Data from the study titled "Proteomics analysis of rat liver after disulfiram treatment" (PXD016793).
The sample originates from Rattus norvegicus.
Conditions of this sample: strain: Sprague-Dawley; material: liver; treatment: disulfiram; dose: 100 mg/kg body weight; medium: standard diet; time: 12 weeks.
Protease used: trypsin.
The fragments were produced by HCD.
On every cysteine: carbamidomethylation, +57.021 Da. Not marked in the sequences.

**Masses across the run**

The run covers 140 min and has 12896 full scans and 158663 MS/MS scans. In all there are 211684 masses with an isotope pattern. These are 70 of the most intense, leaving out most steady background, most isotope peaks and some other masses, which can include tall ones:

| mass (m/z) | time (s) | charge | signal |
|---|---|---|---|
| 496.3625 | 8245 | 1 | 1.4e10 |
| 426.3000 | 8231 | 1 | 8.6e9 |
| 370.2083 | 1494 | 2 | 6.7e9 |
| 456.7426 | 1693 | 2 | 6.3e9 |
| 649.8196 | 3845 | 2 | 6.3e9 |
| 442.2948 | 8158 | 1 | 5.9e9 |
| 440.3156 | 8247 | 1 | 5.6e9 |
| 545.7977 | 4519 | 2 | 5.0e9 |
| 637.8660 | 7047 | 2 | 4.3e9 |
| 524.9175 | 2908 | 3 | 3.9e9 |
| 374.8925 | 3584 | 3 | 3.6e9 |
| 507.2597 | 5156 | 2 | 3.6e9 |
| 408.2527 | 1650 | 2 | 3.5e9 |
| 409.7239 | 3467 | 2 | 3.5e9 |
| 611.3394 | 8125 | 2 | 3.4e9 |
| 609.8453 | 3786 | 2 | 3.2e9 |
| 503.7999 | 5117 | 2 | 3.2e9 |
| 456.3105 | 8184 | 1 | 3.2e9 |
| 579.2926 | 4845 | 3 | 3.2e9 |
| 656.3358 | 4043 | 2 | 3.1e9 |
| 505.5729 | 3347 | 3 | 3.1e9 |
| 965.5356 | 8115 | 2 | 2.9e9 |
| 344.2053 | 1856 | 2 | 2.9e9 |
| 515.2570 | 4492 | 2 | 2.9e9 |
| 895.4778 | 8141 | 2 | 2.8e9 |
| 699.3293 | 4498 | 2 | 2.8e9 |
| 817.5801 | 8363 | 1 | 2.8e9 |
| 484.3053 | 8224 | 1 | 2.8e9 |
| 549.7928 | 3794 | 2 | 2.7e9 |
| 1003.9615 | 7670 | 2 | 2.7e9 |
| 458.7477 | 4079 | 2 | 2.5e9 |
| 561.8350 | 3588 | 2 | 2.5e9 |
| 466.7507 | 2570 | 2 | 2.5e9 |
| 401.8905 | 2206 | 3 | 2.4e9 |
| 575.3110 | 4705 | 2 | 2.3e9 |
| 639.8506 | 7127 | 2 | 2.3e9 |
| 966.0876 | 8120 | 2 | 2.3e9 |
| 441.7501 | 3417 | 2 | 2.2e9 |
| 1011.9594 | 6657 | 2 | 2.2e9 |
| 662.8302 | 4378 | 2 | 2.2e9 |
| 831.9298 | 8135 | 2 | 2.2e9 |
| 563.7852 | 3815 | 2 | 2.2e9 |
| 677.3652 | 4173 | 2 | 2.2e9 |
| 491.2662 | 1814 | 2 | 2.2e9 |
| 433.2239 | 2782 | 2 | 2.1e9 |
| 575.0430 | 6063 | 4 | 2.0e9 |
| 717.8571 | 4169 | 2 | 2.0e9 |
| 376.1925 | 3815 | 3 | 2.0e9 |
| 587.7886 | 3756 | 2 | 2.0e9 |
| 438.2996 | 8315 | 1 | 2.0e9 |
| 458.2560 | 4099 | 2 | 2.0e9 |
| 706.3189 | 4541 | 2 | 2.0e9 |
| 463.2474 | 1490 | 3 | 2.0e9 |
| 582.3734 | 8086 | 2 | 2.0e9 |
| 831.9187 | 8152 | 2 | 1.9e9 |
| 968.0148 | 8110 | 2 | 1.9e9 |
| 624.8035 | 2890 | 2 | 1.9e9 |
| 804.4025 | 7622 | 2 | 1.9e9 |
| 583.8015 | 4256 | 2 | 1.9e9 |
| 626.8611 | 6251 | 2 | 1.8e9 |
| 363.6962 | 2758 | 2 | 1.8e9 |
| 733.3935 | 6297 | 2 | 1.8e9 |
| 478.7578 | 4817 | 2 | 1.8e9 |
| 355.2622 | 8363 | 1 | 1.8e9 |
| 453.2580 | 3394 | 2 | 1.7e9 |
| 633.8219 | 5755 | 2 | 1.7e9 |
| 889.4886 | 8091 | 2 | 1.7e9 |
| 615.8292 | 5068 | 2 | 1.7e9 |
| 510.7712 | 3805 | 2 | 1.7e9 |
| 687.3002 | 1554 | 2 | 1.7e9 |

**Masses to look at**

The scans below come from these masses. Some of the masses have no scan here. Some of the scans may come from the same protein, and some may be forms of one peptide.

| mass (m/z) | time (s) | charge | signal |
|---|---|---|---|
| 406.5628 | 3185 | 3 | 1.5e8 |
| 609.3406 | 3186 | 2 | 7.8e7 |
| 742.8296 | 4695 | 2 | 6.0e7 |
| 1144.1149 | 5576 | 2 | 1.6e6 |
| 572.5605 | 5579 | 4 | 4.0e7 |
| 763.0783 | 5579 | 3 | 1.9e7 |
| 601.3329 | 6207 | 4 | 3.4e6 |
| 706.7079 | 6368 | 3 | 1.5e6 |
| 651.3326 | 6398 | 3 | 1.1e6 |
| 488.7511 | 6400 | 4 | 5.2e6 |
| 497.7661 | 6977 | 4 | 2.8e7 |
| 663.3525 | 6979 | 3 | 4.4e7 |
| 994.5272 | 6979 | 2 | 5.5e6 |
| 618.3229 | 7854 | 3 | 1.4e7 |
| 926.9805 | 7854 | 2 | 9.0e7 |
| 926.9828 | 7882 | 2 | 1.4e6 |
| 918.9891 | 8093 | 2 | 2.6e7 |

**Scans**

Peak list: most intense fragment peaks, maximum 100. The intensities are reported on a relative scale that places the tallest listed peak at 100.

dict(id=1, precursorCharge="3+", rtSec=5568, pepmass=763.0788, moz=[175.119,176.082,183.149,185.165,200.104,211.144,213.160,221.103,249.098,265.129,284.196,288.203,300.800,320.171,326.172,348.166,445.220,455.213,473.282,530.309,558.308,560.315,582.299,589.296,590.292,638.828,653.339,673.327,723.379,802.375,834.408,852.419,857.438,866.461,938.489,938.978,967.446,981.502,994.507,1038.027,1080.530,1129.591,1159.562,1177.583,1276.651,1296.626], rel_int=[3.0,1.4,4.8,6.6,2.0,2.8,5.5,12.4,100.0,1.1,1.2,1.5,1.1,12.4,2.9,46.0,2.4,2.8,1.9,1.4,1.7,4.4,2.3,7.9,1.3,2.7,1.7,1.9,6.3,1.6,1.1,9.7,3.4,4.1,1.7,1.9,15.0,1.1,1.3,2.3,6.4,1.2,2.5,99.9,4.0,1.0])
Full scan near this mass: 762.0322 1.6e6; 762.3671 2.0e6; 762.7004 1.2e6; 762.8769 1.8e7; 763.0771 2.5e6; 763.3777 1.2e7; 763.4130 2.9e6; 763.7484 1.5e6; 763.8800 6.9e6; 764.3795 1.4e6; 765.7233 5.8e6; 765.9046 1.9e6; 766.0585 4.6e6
Peptide call: LVAQGSPPLKEWQSLAGPHGSK [very likely, 90%]
Source protein: Peroxisomal bifunctional enzyme (Ehhadh, P07896)
Marked peaks: 185.165 a2; 213.160 b2; 284.196 b3; 582.299 y6; 653.339 y7; 866.461 y16(2+); 938.489 y18(2+); 981.502 y10; 1038.027 y20(2+); 1296.626 y12

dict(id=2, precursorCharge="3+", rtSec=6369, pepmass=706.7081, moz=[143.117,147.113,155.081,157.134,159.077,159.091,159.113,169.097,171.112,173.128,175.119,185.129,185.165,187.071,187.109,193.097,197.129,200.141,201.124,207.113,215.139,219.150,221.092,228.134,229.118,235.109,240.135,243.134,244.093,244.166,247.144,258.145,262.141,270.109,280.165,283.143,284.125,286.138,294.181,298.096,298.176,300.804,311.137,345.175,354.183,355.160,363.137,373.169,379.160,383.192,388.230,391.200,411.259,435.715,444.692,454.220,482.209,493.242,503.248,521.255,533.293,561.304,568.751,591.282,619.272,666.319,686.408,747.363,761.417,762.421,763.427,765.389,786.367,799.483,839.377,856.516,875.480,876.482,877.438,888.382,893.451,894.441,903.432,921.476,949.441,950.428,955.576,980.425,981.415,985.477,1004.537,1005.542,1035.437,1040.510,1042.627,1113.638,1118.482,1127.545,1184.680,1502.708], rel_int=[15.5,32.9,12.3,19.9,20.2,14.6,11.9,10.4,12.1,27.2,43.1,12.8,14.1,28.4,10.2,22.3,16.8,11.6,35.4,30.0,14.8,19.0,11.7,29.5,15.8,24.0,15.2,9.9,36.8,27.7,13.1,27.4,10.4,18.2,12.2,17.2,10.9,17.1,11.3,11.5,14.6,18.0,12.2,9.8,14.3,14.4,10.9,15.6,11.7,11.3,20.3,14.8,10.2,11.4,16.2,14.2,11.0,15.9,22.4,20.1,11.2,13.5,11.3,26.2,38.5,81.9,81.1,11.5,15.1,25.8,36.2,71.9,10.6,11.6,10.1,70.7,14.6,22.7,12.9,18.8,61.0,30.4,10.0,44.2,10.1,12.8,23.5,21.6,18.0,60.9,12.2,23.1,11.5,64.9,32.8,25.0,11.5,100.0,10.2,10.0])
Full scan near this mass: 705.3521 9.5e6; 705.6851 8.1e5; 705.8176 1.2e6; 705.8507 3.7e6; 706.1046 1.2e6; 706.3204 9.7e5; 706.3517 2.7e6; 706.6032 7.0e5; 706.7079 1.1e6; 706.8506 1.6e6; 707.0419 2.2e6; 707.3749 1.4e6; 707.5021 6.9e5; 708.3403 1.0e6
Peptide call: HKGGPM(ox)FYAASVGLPTVLEK [very likely, 90%]
Source protein: Peroxisomal bifunctional enzyme (Ehhadh, P07896)
Marked peaks: 147.113 y1; 258.145 y2-H2O; 686.408 y6; 765.389 b15(2+); 799.483 y7; 856.516 y8; 955.576 y9; 1042.627 y10; 1113.638 y11; 1184.680 y12

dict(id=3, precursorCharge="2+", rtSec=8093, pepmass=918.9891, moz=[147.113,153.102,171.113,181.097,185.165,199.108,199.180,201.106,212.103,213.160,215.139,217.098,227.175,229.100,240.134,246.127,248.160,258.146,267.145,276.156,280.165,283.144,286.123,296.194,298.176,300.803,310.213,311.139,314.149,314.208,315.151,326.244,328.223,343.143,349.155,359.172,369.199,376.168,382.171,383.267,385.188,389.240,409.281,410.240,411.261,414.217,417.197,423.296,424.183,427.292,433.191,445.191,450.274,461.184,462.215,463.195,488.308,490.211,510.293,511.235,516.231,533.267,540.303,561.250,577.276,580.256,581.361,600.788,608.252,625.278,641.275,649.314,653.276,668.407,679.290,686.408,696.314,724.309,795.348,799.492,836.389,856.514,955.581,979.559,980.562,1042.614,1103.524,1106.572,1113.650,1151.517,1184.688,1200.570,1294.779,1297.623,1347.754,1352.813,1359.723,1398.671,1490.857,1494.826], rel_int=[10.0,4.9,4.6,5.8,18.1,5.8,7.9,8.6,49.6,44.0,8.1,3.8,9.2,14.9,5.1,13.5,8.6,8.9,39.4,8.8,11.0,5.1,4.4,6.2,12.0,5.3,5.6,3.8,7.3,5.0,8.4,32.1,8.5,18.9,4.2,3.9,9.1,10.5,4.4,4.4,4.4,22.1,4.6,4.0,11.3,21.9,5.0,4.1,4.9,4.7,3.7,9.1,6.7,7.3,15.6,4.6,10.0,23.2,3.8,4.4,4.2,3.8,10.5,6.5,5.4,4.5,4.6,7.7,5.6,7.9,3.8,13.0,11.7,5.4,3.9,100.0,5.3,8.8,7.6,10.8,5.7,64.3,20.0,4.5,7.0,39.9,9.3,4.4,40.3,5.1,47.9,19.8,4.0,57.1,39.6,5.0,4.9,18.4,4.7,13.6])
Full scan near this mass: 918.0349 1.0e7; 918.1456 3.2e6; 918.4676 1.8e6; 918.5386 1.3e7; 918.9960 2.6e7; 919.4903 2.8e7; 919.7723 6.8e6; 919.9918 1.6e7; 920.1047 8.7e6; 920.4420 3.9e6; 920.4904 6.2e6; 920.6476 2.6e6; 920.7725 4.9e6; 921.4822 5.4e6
Compared with scan 2, the neutral mass is about 281.14 Da lighter. The peaks in common include scan 2's y1, y6, y7, y8, y9, y10, y11 and y12.
Peptide call: GGPMFYAASVGLPTVLEK [very likely, 90%]
Source protein: Peroxisomal bifunctional enzyme (Ehhadh, P07896)
Marked peaks: 147.113 y1; 171.113 internal GL; 181.097 internal PT-H2O; 185.165 internal VL-CO; 199.108 internal PT; 201.106 internal PM-CO; 212.103 b3; 213.160 internal VL; 229.100 internal PM; 258.146 y2-H2O; 276.156 y2; 280.165 internal PTV-H2O; 283.144 internal FY-CO; 286.123 internal GPM; 296.194 internal TVL-H2O; 298.176 internal PTV; 311.139 internal FY; 314.208 internal TVL; 315.151 a4; 343.143 b4; 376.168 internal PMF; 389.240 y3; 411.261 internal LPTV; 433.191 internal GPMF; 462.215 a5; 488.308 y4; 490.211 b5; 540.303 internal PTVLE; 625.278 a6; 653.276 b6; 686.408 y6; 696.314 a7; 724.309 b7; 795.348 b8; 799.492 y7; 856.514 y8; 955.581 y9; 1042.614 y10; 1113.650 y11; 1184.688 y12; 1347.754 y13; 1494.826 y14

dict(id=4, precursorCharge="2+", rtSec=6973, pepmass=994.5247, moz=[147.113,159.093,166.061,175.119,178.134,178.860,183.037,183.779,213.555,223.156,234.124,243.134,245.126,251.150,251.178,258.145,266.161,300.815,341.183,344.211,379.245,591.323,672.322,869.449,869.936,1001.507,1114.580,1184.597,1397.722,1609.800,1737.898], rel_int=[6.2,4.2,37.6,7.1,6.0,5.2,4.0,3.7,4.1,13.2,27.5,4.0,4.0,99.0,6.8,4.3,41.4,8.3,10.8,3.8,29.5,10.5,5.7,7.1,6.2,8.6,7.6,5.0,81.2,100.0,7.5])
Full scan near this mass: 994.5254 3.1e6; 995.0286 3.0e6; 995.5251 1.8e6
Peptide call: IHKPDPWLSTFLSQYR [very likely, 90%]
Source protein: Peroxisomal bifunctional enzyme (Ehhadh, P07896)
Marked peaks: 159.093 immonium W; 175.119 y1; 223.156 a2; 251.150 b2; 266.161 internal HK; 341.183 internal KPD; 379.245 b3; 591.323 b5; 869.449 y14(2+); 1001.507 y8; 1114.580 y9; 1397.722 y11; 1609.800 y13; 1737.898 y14

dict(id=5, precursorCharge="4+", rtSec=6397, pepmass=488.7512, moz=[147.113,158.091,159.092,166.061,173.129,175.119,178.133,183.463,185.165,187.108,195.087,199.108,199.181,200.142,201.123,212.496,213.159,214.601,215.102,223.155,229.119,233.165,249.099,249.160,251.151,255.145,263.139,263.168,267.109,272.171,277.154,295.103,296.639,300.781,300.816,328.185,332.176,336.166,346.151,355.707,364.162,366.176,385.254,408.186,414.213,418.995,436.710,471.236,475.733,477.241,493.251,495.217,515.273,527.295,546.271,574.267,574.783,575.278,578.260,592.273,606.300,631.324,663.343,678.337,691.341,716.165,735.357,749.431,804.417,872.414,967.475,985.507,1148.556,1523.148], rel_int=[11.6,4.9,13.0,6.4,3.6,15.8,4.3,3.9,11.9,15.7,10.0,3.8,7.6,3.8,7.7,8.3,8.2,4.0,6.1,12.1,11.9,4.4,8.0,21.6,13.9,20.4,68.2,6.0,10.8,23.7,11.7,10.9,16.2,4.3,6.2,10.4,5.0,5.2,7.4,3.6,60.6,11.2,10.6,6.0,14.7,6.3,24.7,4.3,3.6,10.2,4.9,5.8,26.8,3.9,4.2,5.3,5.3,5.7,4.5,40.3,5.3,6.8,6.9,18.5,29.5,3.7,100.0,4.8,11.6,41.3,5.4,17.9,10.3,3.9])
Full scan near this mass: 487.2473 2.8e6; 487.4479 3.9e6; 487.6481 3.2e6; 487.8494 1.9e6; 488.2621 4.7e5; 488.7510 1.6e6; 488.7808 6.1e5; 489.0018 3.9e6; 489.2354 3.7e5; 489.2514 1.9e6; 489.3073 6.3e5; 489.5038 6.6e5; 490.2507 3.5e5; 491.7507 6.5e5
Peptide call: PEHIDVIYLHGYGWPR [near certain, 99%]
Source protein: Peroxisomal bifunctional enzyme (Ehhadh, P07896)
Marked peaks: 158.091 y1-NH3; 159.092 immonium W; 175.119 y1; 185.165 internal VI-CO; 187.108 internal DV-CO; 195.087 internal HG; 199.108 a2; 201.123 internal ID-CO; 213.159 internal VI; 215.102 internal DV; 223.155 internal HI-CO; 229.119 internal ID; 249.099 internal EH-H2O; 249.160 internal IY-CO; 251.151 internal HI; 255.145 y2-NH3; 267.109 internal EH; 272.171 y2; 277.154 internal IY; 296.639 b5(2+); 328.185 internal IDV; 336.166 a3; 346.151 b3-H2O; 364.162 b3; 366.176 internal HID; 414.213 internal YLH; 436.710 y7(2+); 471.236 internal YLHG; 477.241 b4; 493.251 y8(2+); 495.217 internal EHID; 515.273 y4; 527.295 internal IYLH; 574.267 b5-H2O; 574.783 y9(2+); 592.273 b5; 631.324 y10(2+); 663.343 a6; 678.337 y5; 691.341 b6; 735.357 y6; 804.417 b7; 872.414 y7; 967.475 b8; 985.507 y8; 1148.556 y9

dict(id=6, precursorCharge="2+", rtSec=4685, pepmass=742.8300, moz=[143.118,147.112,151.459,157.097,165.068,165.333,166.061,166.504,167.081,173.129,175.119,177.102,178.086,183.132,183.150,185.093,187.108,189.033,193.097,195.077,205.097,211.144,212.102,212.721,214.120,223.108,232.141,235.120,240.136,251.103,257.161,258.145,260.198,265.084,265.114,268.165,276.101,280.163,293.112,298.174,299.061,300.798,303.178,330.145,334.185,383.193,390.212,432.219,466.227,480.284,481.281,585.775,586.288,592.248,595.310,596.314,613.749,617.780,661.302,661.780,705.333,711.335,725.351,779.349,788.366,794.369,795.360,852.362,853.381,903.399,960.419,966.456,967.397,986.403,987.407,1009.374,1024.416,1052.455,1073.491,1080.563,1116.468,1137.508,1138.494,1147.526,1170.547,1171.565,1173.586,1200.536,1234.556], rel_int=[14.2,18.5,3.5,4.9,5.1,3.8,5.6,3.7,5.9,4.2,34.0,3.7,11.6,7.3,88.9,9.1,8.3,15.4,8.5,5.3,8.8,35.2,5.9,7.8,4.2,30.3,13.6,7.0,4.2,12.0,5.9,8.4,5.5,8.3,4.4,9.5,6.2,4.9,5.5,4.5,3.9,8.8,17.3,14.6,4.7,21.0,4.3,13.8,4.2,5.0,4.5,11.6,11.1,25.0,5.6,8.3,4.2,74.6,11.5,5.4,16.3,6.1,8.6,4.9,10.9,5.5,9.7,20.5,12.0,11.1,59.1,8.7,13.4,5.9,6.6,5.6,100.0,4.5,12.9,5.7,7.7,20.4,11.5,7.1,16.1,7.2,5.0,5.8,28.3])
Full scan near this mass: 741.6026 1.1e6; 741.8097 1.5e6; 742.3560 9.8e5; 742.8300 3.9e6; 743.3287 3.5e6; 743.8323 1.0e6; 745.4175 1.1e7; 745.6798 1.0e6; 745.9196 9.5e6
Peptide call: YSPLGDM(ox)LCEAGR [near certain, 99%]
Source protein: Peroxisomal bifunctional enzyme (Ehhadh, P07896)
Marked peaks: 175.119 y1; 223.108 a2; 232.141 y2; 251.103 b2; 268.165 internal PLG; 280.163 internal SPL-H2O; 298.174 internal SPL; 303.178 y3; 330.145 b3-H2O; 383.193 internal PLGD; 432.219 y4; 592.248 y5; 617.780 y11(2+); 661.302 y12(2+); 705.333 y6; 788.366 y7-CH4SO; 852.362 y7; 903.399 y8-CH4SO; 960.419 y9-CH4SO; 967.397 y8; 1024.416 y9; 1137.508 y10; 1234.556 y11

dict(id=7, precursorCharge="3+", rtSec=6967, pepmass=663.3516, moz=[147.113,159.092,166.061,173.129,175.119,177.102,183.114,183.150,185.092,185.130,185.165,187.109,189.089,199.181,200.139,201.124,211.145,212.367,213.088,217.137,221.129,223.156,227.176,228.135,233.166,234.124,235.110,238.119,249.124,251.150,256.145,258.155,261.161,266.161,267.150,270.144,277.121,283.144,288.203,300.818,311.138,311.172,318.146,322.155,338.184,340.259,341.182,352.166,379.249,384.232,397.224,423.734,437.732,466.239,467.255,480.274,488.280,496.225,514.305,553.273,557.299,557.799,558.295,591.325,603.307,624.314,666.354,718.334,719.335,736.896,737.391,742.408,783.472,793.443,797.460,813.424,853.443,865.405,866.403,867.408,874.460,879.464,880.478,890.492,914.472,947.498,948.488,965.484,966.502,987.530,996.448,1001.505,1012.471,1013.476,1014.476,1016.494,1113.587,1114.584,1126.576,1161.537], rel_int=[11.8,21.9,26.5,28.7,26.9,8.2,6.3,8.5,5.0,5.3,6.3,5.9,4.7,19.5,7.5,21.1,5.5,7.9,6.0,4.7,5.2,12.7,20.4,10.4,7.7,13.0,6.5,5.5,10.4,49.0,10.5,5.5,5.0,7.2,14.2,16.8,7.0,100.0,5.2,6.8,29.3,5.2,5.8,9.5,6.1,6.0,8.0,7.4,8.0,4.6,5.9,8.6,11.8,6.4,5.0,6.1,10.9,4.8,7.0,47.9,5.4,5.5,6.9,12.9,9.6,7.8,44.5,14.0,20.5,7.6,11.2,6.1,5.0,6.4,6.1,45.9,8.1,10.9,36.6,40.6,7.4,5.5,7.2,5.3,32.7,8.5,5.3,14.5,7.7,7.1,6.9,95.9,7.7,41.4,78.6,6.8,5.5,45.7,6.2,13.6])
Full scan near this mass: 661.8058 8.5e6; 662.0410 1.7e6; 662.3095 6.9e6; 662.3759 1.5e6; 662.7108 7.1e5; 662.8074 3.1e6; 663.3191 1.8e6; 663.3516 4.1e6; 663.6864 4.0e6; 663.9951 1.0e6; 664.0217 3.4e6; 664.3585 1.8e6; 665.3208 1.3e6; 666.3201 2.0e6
Same neutral mass as scan 4, in a different charge state and at about the same time. Recurring here: scan 4's b2, b3, b5, y1, y8 and y9.
Peptide call: IHKPDPWLSTFLSQYR [near certain, 99%]
Source protein: Peroxisomal bifunctional enzyme (Ehhadh, P07896)
Marked peaks: 159.092 immonium W; 175.119 y1; 223.156 a2; 251.150 b2; 338.184 y2; 341.182 internal KPD; 379.249 b3; 397.224 internal PWL; 437.732 b7(2+); 466.239 y3; 553.273 y4; 557.799 y9(2+); 558.295 y9(2+)+i; 591.325 b5; 666.354 y5; 813.424 y6; 874.460 b7; 914.472 y7; 1001.505 y8; 1114.584 y9

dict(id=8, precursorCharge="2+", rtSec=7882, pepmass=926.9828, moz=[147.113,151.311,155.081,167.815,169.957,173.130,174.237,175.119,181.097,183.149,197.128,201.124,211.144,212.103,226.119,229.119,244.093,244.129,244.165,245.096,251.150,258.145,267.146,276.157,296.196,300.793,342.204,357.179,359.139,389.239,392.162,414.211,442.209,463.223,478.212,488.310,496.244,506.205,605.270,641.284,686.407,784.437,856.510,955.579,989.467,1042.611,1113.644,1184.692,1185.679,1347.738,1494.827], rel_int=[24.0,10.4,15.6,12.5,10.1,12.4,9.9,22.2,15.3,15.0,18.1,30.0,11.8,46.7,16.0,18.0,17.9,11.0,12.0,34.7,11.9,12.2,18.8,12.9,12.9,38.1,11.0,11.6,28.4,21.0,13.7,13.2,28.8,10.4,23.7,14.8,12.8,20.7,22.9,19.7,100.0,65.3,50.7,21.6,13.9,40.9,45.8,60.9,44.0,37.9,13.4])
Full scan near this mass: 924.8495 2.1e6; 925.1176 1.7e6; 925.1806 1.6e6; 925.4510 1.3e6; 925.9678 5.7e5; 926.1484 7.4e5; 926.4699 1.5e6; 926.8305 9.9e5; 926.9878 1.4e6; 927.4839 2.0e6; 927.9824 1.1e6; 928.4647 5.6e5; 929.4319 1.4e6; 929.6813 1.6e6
Against scan 3, this peptide measures about 15.99 Da heavier. Shared peaks include scan 3's y6, y8, y9, y10, y11, y12, y13 and y14. Shifted by that mass: that scan's b4 to 359.139, b5 to 506.205.
Peptide call: GGPM(ox)FYAASVGLPTVLEK [near certain, 99%]
Source protein: Peroxisomal bifunctional enzyme (Ehhadh, P07896)
Marked peaks: 147.113 y1; 155.081 internal GP; 173.130 internal TV-CO; 183.149 internal LP-CO; 201.124 internal TV; 211.144 internal LP; 212.103 b3; 226.119 internal SVG-H2O; 244.129 internal SVG; 245.096 internal PM(ox); 258.145 y2-H2O; 276.157 y2; 342.204 internal VLE; 359.139 b4; 389.239 y3; 392.162 internal PM(ox)F; 442.209 b5-CH4SO; 478.212 a5; 488.310 y4; 506.205 b5; 605.270 b6-CH4SO; 686.407 y6; 856.510 y8; 955.579 y9; 1042.611 y10; 1113.644 y11; 1184.692 y12; 1347.738 y13; 1494.827 y14

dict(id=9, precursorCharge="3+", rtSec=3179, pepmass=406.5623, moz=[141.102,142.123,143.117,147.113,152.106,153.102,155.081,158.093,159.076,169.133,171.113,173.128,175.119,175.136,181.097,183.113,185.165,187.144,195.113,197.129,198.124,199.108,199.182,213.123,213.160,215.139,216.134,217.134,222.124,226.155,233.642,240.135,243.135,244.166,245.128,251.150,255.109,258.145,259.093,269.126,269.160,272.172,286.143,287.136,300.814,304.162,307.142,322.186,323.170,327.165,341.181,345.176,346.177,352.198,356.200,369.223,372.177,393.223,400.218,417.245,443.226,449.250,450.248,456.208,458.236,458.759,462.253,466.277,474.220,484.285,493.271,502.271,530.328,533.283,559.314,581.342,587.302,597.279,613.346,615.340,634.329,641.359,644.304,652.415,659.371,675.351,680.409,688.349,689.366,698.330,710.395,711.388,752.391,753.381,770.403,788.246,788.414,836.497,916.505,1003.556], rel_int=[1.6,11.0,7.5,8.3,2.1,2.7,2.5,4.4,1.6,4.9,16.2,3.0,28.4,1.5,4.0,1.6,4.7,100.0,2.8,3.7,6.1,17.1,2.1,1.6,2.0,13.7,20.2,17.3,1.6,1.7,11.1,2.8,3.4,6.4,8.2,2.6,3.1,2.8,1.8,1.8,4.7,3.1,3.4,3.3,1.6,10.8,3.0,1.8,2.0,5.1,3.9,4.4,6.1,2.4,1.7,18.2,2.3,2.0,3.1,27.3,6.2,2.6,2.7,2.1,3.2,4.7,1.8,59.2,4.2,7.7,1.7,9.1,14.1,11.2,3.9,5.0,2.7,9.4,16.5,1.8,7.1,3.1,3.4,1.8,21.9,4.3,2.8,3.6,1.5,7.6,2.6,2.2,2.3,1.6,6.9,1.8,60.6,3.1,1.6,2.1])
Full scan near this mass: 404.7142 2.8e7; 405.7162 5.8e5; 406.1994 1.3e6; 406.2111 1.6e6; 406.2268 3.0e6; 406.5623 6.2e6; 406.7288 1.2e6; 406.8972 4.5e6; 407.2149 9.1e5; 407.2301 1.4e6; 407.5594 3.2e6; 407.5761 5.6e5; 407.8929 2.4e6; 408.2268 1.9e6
Peptide call: TISKEEILER [near certain, 99%]
Source protein: Peroxisomal bifunctional enzyme (Ehhadh, P07896)
Marked peaks: 158.093 y1-NH3; 175.119 y1; 187.144 a2; 197.129 b2-H2O; 198.124 internal SK-H2O; 215.139 b2; 216.134 internal SK; 240.135 internal KE-H2O; 243.135 internal EI; 258.145 internal KE; 259.093 internal EE; 287.136 y2-NH3; 304.162 y2; 327.165 internal SKE-H2O; 345.176 internal SKE; 372.177 internal EEI; 400.218 y3-NH3; 417.245 y3; 449.250 b8-NH3(2+); 450.248 y7-NH3(2+); 458.759 y7(2+); 474.220 internal SKEE; 493.271 y8-H2O(2+); 502.271 y8(2+); 530.328 y4; 559.314 b5; 641.359 y5-H2O; 659.371 y5; 688.349 b6; 770.403 y6-H2O; 788.414 y6; 916.505 y7

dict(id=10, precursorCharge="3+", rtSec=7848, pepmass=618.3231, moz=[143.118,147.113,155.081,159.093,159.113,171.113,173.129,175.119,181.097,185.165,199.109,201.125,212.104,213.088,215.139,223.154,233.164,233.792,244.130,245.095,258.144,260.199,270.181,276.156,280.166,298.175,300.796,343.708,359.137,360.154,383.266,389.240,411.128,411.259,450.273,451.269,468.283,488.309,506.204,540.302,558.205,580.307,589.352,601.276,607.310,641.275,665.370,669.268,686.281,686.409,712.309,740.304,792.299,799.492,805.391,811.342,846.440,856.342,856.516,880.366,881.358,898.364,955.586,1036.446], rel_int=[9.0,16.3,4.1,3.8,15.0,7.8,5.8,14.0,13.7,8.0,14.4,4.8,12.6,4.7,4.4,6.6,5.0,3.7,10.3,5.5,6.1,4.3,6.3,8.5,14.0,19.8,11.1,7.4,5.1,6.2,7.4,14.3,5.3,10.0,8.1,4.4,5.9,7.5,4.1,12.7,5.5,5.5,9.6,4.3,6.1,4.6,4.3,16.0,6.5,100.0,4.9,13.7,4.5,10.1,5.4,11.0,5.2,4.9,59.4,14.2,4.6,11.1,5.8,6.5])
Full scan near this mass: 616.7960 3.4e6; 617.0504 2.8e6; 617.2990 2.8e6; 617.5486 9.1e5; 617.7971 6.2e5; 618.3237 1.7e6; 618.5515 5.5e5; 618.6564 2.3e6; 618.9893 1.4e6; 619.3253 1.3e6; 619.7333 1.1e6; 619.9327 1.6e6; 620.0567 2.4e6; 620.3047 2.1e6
Same neutral mass as scan 8, in a different charge state. Recurring here: that scan's b5, y1, y2, y3, y4, y6, y8 and y9.
Peptide call: GGPM(ox)FYAASVGLPTVLEK [near certain, 99%]
Source protein: Peroxisomal bifunctional enzyme (Ehhadh, P07896)
Marked peaks: 143.118 internal GL-CO; 147.113 y1; 155.081 internal GP; 171.113 internal GL; 173.129 internal TV-CO; 181.097 internal PT-H2O; 199.109 internal PT; 201.125 internal TV; 212.104 b3; 244.130 internal SVG; 245.095 internal PM(ox); 258.144 y2-H2O; 270.181 internal VGL; 276.156 y2; 280.166 internal PTV-H2O; 298.175 internal PTV; 343.708 y6(2+); 359.137 b4; 389.240 y3; 411.259 internal LPTV; 488.309 y4; 506.204 b5; 540.302 internal PTVLE; 580.307 y16(3+); 589.352 y5; 641.275 a6; 665.370 y13-H2O(2+); 669.268 b6; 686.409 y6; 712.309 a7; 740.304 b7; 799.492 y7; 811.342 b8; 856.516 y8; 880.366 b9-H2O; 898.364 b9; 955.586 y9; 1036.446 b11-H2O

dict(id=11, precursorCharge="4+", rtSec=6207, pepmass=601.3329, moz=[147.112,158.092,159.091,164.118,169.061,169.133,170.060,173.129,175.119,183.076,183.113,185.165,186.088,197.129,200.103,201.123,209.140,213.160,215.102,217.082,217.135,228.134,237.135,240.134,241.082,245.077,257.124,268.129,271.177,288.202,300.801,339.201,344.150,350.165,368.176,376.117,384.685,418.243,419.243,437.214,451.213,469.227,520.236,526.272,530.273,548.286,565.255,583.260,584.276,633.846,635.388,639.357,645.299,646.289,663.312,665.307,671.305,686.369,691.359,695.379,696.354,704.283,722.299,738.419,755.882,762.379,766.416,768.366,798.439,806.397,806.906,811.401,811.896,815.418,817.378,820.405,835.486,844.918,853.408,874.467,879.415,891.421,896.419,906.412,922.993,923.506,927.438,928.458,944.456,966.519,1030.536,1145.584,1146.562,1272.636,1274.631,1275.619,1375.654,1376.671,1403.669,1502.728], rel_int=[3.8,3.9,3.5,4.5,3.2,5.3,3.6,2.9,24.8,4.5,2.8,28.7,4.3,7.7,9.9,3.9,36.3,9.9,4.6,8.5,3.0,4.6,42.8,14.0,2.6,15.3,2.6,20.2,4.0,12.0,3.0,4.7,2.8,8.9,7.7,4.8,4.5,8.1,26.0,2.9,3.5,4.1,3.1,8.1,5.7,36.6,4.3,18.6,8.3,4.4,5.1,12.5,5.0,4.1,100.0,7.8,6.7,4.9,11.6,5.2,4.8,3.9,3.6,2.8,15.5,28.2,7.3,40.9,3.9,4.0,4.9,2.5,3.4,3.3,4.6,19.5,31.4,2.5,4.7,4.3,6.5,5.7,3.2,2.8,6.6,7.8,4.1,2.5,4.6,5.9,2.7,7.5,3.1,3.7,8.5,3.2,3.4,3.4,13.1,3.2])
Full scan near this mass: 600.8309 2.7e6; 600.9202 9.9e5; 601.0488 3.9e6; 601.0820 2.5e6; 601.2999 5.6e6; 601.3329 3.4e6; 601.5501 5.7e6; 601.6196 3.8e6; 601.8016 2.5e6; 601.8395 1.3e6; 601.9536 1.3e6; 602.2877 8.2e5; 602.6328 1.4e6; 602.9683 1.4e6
Peptide call: LVAQGSPPLKEWQSLAGPHGSKL at M+2 [toss-up, 50%]
Source protein: Peroxisomal bifunctional enzyme (Ehhadh, P07896), if the peptide is right
Marked peaks: 159.091 immonium W; 185.165 a2; 213.160 b2; 695.379 y7; 696.354 y13-H2O(2+); 766.416 y8; 874.467 y16(2+); 922.993 y17(2+); 966.519 y10

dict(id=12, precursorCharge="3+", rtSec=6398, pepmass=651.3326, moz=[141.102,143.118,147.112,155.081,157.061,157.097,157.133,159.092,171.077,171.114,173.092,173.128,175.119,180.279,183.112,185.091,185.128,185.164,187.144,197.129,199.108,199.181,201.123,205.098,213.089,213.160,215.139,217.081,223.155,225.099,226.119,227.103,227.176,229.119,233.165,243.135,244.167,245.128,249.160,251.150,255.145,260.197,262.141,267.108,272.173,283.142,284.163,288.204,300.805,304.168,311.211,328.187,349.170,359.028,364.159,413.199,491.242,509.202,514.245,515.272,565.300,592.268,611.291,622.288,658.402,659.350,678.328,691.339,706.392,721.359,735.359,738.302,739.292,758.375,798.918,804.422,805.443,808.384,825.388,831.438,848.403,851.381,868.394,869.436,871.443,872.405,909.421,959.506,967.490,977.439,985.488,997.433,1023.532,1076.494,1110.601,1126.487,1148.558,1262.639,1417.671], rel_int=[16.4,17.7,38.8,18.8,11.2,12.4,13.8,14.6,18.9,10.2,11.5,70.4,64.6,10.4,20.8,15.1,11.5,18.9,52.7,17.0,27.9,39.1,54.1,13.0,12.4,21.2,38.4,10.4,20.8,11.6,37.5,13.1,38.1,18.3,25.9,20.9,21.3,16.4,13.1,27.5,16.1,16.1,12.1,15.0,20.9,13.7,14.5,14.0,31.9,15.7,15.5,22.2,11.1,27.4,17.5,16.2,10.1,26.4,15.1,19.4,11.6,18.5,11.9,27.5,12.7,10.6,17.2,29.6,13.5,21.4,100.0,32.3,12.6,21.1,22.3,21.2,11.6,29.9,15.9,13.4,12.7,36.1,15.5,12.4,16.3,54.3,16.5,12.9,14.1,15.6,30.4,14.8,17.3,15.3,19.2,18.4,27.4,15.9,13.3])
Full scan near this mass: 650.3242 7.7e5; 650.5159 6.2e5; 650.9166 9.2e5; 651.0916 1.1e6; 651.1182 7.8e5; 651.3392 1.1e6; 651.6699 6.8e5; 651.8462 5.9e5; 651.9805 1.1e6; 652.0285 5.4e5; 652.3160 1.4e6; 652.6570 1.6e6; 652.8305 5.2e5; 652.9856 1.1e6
Same neutral mass as scan 5, in a different charge state and at about the same time. The peaks in common include that scan's y1, y2, y4, y5, y6, y7, y8 and y9.
Peptide call: PEHIDVIYLHGYGWPR [near certain, 99%]
Source protein: Peroxisomal bifunctional enzyme (Ehhadh, P07896)
Marked peaks: 159.092 immonium W; 175.119 y1; 199.108 a2; 227.103 b2; 255.145 y2-NH3; 272.173 y2; 328.187 internal IDV; 364.159 b3; 515.272 y4; 592.268 b5; 678.328 y5; 691.339 b6; 735.359 y6; 804.422 b7; 872.405 y7; 967.490 b8; 985.488 y8; 1148.558 y9

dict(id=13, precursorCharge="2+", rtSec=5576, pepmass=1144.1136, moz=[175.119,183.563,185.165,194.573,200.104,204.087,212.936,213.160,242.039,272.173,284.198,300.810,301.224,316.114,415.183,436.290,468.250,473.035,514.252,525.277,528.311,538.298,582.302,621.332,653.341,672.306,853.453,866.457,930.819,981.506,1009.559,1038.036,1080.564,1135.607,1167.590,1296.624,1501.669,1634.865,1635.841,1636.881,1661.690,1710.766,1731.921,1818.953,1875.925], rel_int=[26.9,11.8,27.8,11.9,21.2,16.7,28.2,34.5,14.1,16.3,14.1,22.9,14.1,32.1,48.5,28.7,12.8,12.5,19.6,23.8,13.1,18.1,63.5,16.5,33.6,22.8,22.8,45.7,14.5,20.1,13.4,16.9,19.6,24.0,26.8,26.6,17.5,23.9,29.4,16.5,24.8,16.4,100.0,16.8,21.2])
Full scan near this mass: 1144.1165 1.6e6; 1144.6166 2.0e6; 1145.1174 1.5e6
Same neutral mass as scan 1, at another charge and at about the same time. The peaks in common include that scan's b2, b3, y6, y7, y10, y12, y16(2+) and y20(2+).
Peptide call: LVAQGSPPLKEWQSLAGPHGSK [near certain, 99%]
Source protein: Peroxisomal bifunctional enzyme (Ehhadh, P07896)
Marked peaks: 185.165 a2; 200.104 internal AQ; 213.160 b2; 284.198 b3; 436.290 internal PPLK; 525.277 y5; 538.298 b6-H2O; 582.302 y6; 653.341 y7; 853.453 y9; 866.457 y16(2+); 981.506 y10; 1038.036 y20(2+); 1135.607 precursor-NH3(2+); 1167.590 y11; 1296.624 y12; 1634.865 b15; 1731.921 y16; 1818.953 y17

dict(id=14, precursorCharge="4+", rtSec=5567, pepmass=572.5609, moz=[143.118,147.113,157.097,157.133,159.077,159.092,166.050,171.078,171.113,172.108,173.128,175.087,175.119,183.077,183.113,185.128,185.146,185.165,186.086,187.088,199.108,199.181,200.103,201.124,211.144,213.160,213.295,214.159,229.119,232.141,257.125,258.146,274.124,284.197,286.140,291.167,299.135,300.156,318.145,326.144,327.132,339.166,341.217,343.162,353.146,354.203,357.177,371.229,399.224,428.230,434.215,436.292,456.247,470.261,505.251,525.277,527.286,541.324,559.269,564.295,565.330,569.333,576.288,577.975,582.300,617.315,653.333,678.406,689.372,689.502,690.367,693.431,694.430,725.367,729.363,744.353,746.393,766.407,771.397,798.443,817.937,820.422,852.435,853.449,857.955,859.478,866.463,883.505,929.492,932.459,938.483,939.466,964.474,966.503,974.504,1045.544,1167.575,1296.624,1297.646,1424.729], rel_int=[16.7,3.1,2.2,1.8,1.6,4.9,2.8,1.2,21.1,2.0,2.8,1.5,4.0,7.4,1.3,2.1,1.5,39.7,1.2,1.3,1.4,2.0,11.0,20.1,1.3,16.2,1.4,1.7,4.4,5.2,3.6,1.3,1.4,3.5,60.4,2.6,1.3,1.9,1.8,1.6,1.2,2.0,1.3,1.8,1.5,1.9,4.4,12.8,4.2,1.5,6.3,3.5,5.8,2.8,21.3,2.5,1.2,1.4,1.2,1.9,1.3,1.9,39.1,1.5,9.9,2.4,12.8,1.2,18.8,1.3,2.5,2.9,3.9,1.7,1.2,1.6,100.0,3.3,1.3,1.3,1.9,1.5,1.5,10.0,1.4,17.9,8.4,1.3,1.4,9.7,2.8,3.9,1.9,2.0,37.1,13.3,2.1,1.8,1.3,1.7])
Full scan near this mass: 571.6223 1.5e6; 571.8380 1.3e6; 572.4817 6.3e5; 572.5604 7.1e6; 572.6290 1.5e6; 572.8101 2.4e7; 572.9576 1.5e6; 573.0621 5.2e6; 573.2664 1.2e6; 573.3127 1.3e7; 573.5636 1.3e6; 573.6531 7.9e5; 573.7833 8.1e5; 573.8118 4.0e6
Same neutral mass as scan 1, at another charge and at about the same time. Recurring here: scan 1's b2, b3, y6, y7, y12, y16(2+) and y18(2+).
Peptide call: LVAQGSPPLKEWQSLAGPHGSK [near certain, 99%]
Source protein: Peroxisomal bifunctional enzyme (Ehhadh, P07896)
Marked peaks: 147.113 y1; 159.092 immonium W; 185.165 a2; 213.160 b2; 257.125 internal AQG; 284.197 b3; 291.167 y3; 339.166 internal GSPP; 371.229 internal LKE; 428.230 y4; 436.292 internal PPLK; 525.277 y5; 564.295 y6-H2O; 565.330 internal PPLKE; 577.975 y16(3+); 582.300 y6; 653.333 y7; 766.407 y8; 817.937 b15(2+); 853.449 y9; 857.955 y16-NH3(2+); 866.463 y16(2+); 929.492 y18-H2O(2+); 938.483 y18(2+); 964.474 y10-NH3; 1167.575 y11; 1296.624 y12; 1424.729 y13

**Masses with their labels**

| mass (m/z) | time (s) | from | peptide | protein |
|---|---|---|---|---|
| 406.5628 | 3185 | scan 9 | TISKEEILER | Ehhadh |
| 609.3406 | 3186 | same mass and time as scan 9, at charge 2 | TISKEEILER | Ehhadh |
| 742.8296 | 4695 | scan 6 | YSPLGDM(ox)LCEAGR | Ehhadh |
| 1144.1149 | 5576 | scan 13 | LVAQGSPPLKEWQSLAGPHGSK | Ehhadh |
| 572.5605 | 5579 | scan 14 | LVAQGSPPLKEWQSLAGPHGSK | Ehhadh |
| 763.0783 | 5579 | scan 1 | LVAQGSPPLKEWQSLAGPHGSK | Ehhadh |
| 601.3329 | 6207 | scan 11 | LVAQGSPPLKEWQSLAGPHGSKL at M+2 (uncertain) | Ehhadh, if the peptide is right |
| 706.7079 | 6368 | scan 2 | HKGGPM(ox)FYAASVGLPTVLEK | Ehhadh |
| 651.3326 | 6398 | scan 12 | PEHIDVIYLHGYGWPR | Ehhadh |
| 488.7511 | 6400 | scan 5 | PEHIDVIYLHGYGWPR | Ehhadh |
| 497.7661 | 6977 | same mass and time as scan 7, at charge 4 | IHKPDPWLSTFLSQYR | Ehhadh |
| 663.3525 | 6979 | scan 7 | IHKPDPWLSTFLSQYR | Ehhadh |
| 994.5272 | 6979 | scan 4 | IHKPDPWLSTFLSQYR | Ehhadh |
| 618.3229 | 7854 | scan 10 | GGPM(ox)FYAASVGLPTVLEK | Ehhadh |
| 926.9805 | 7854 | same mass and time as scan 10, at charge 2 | GGPM(ox)FYAASVGLPTVLEK | Ehhadh |
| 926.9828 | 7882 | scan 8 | GGPM(ox)FYAASVGLPTVLEK | Ehhadh |
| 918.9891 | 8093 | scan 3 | GGPMFYAASVGLPTVLEK | Ehhadh |

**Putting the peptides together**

- Scans 1, 2, 3, 4, 5, 6, 7, 8, 9, 10, 12, 13 and 14: 7 peptides of Peroxisomal bifunctional enzyme (Ehhadh, P07896). These scans cover residues 557-569, 588-603, 612-621, 642-677 and 700-721 of its 722 residues. Scan 11 may belong here too.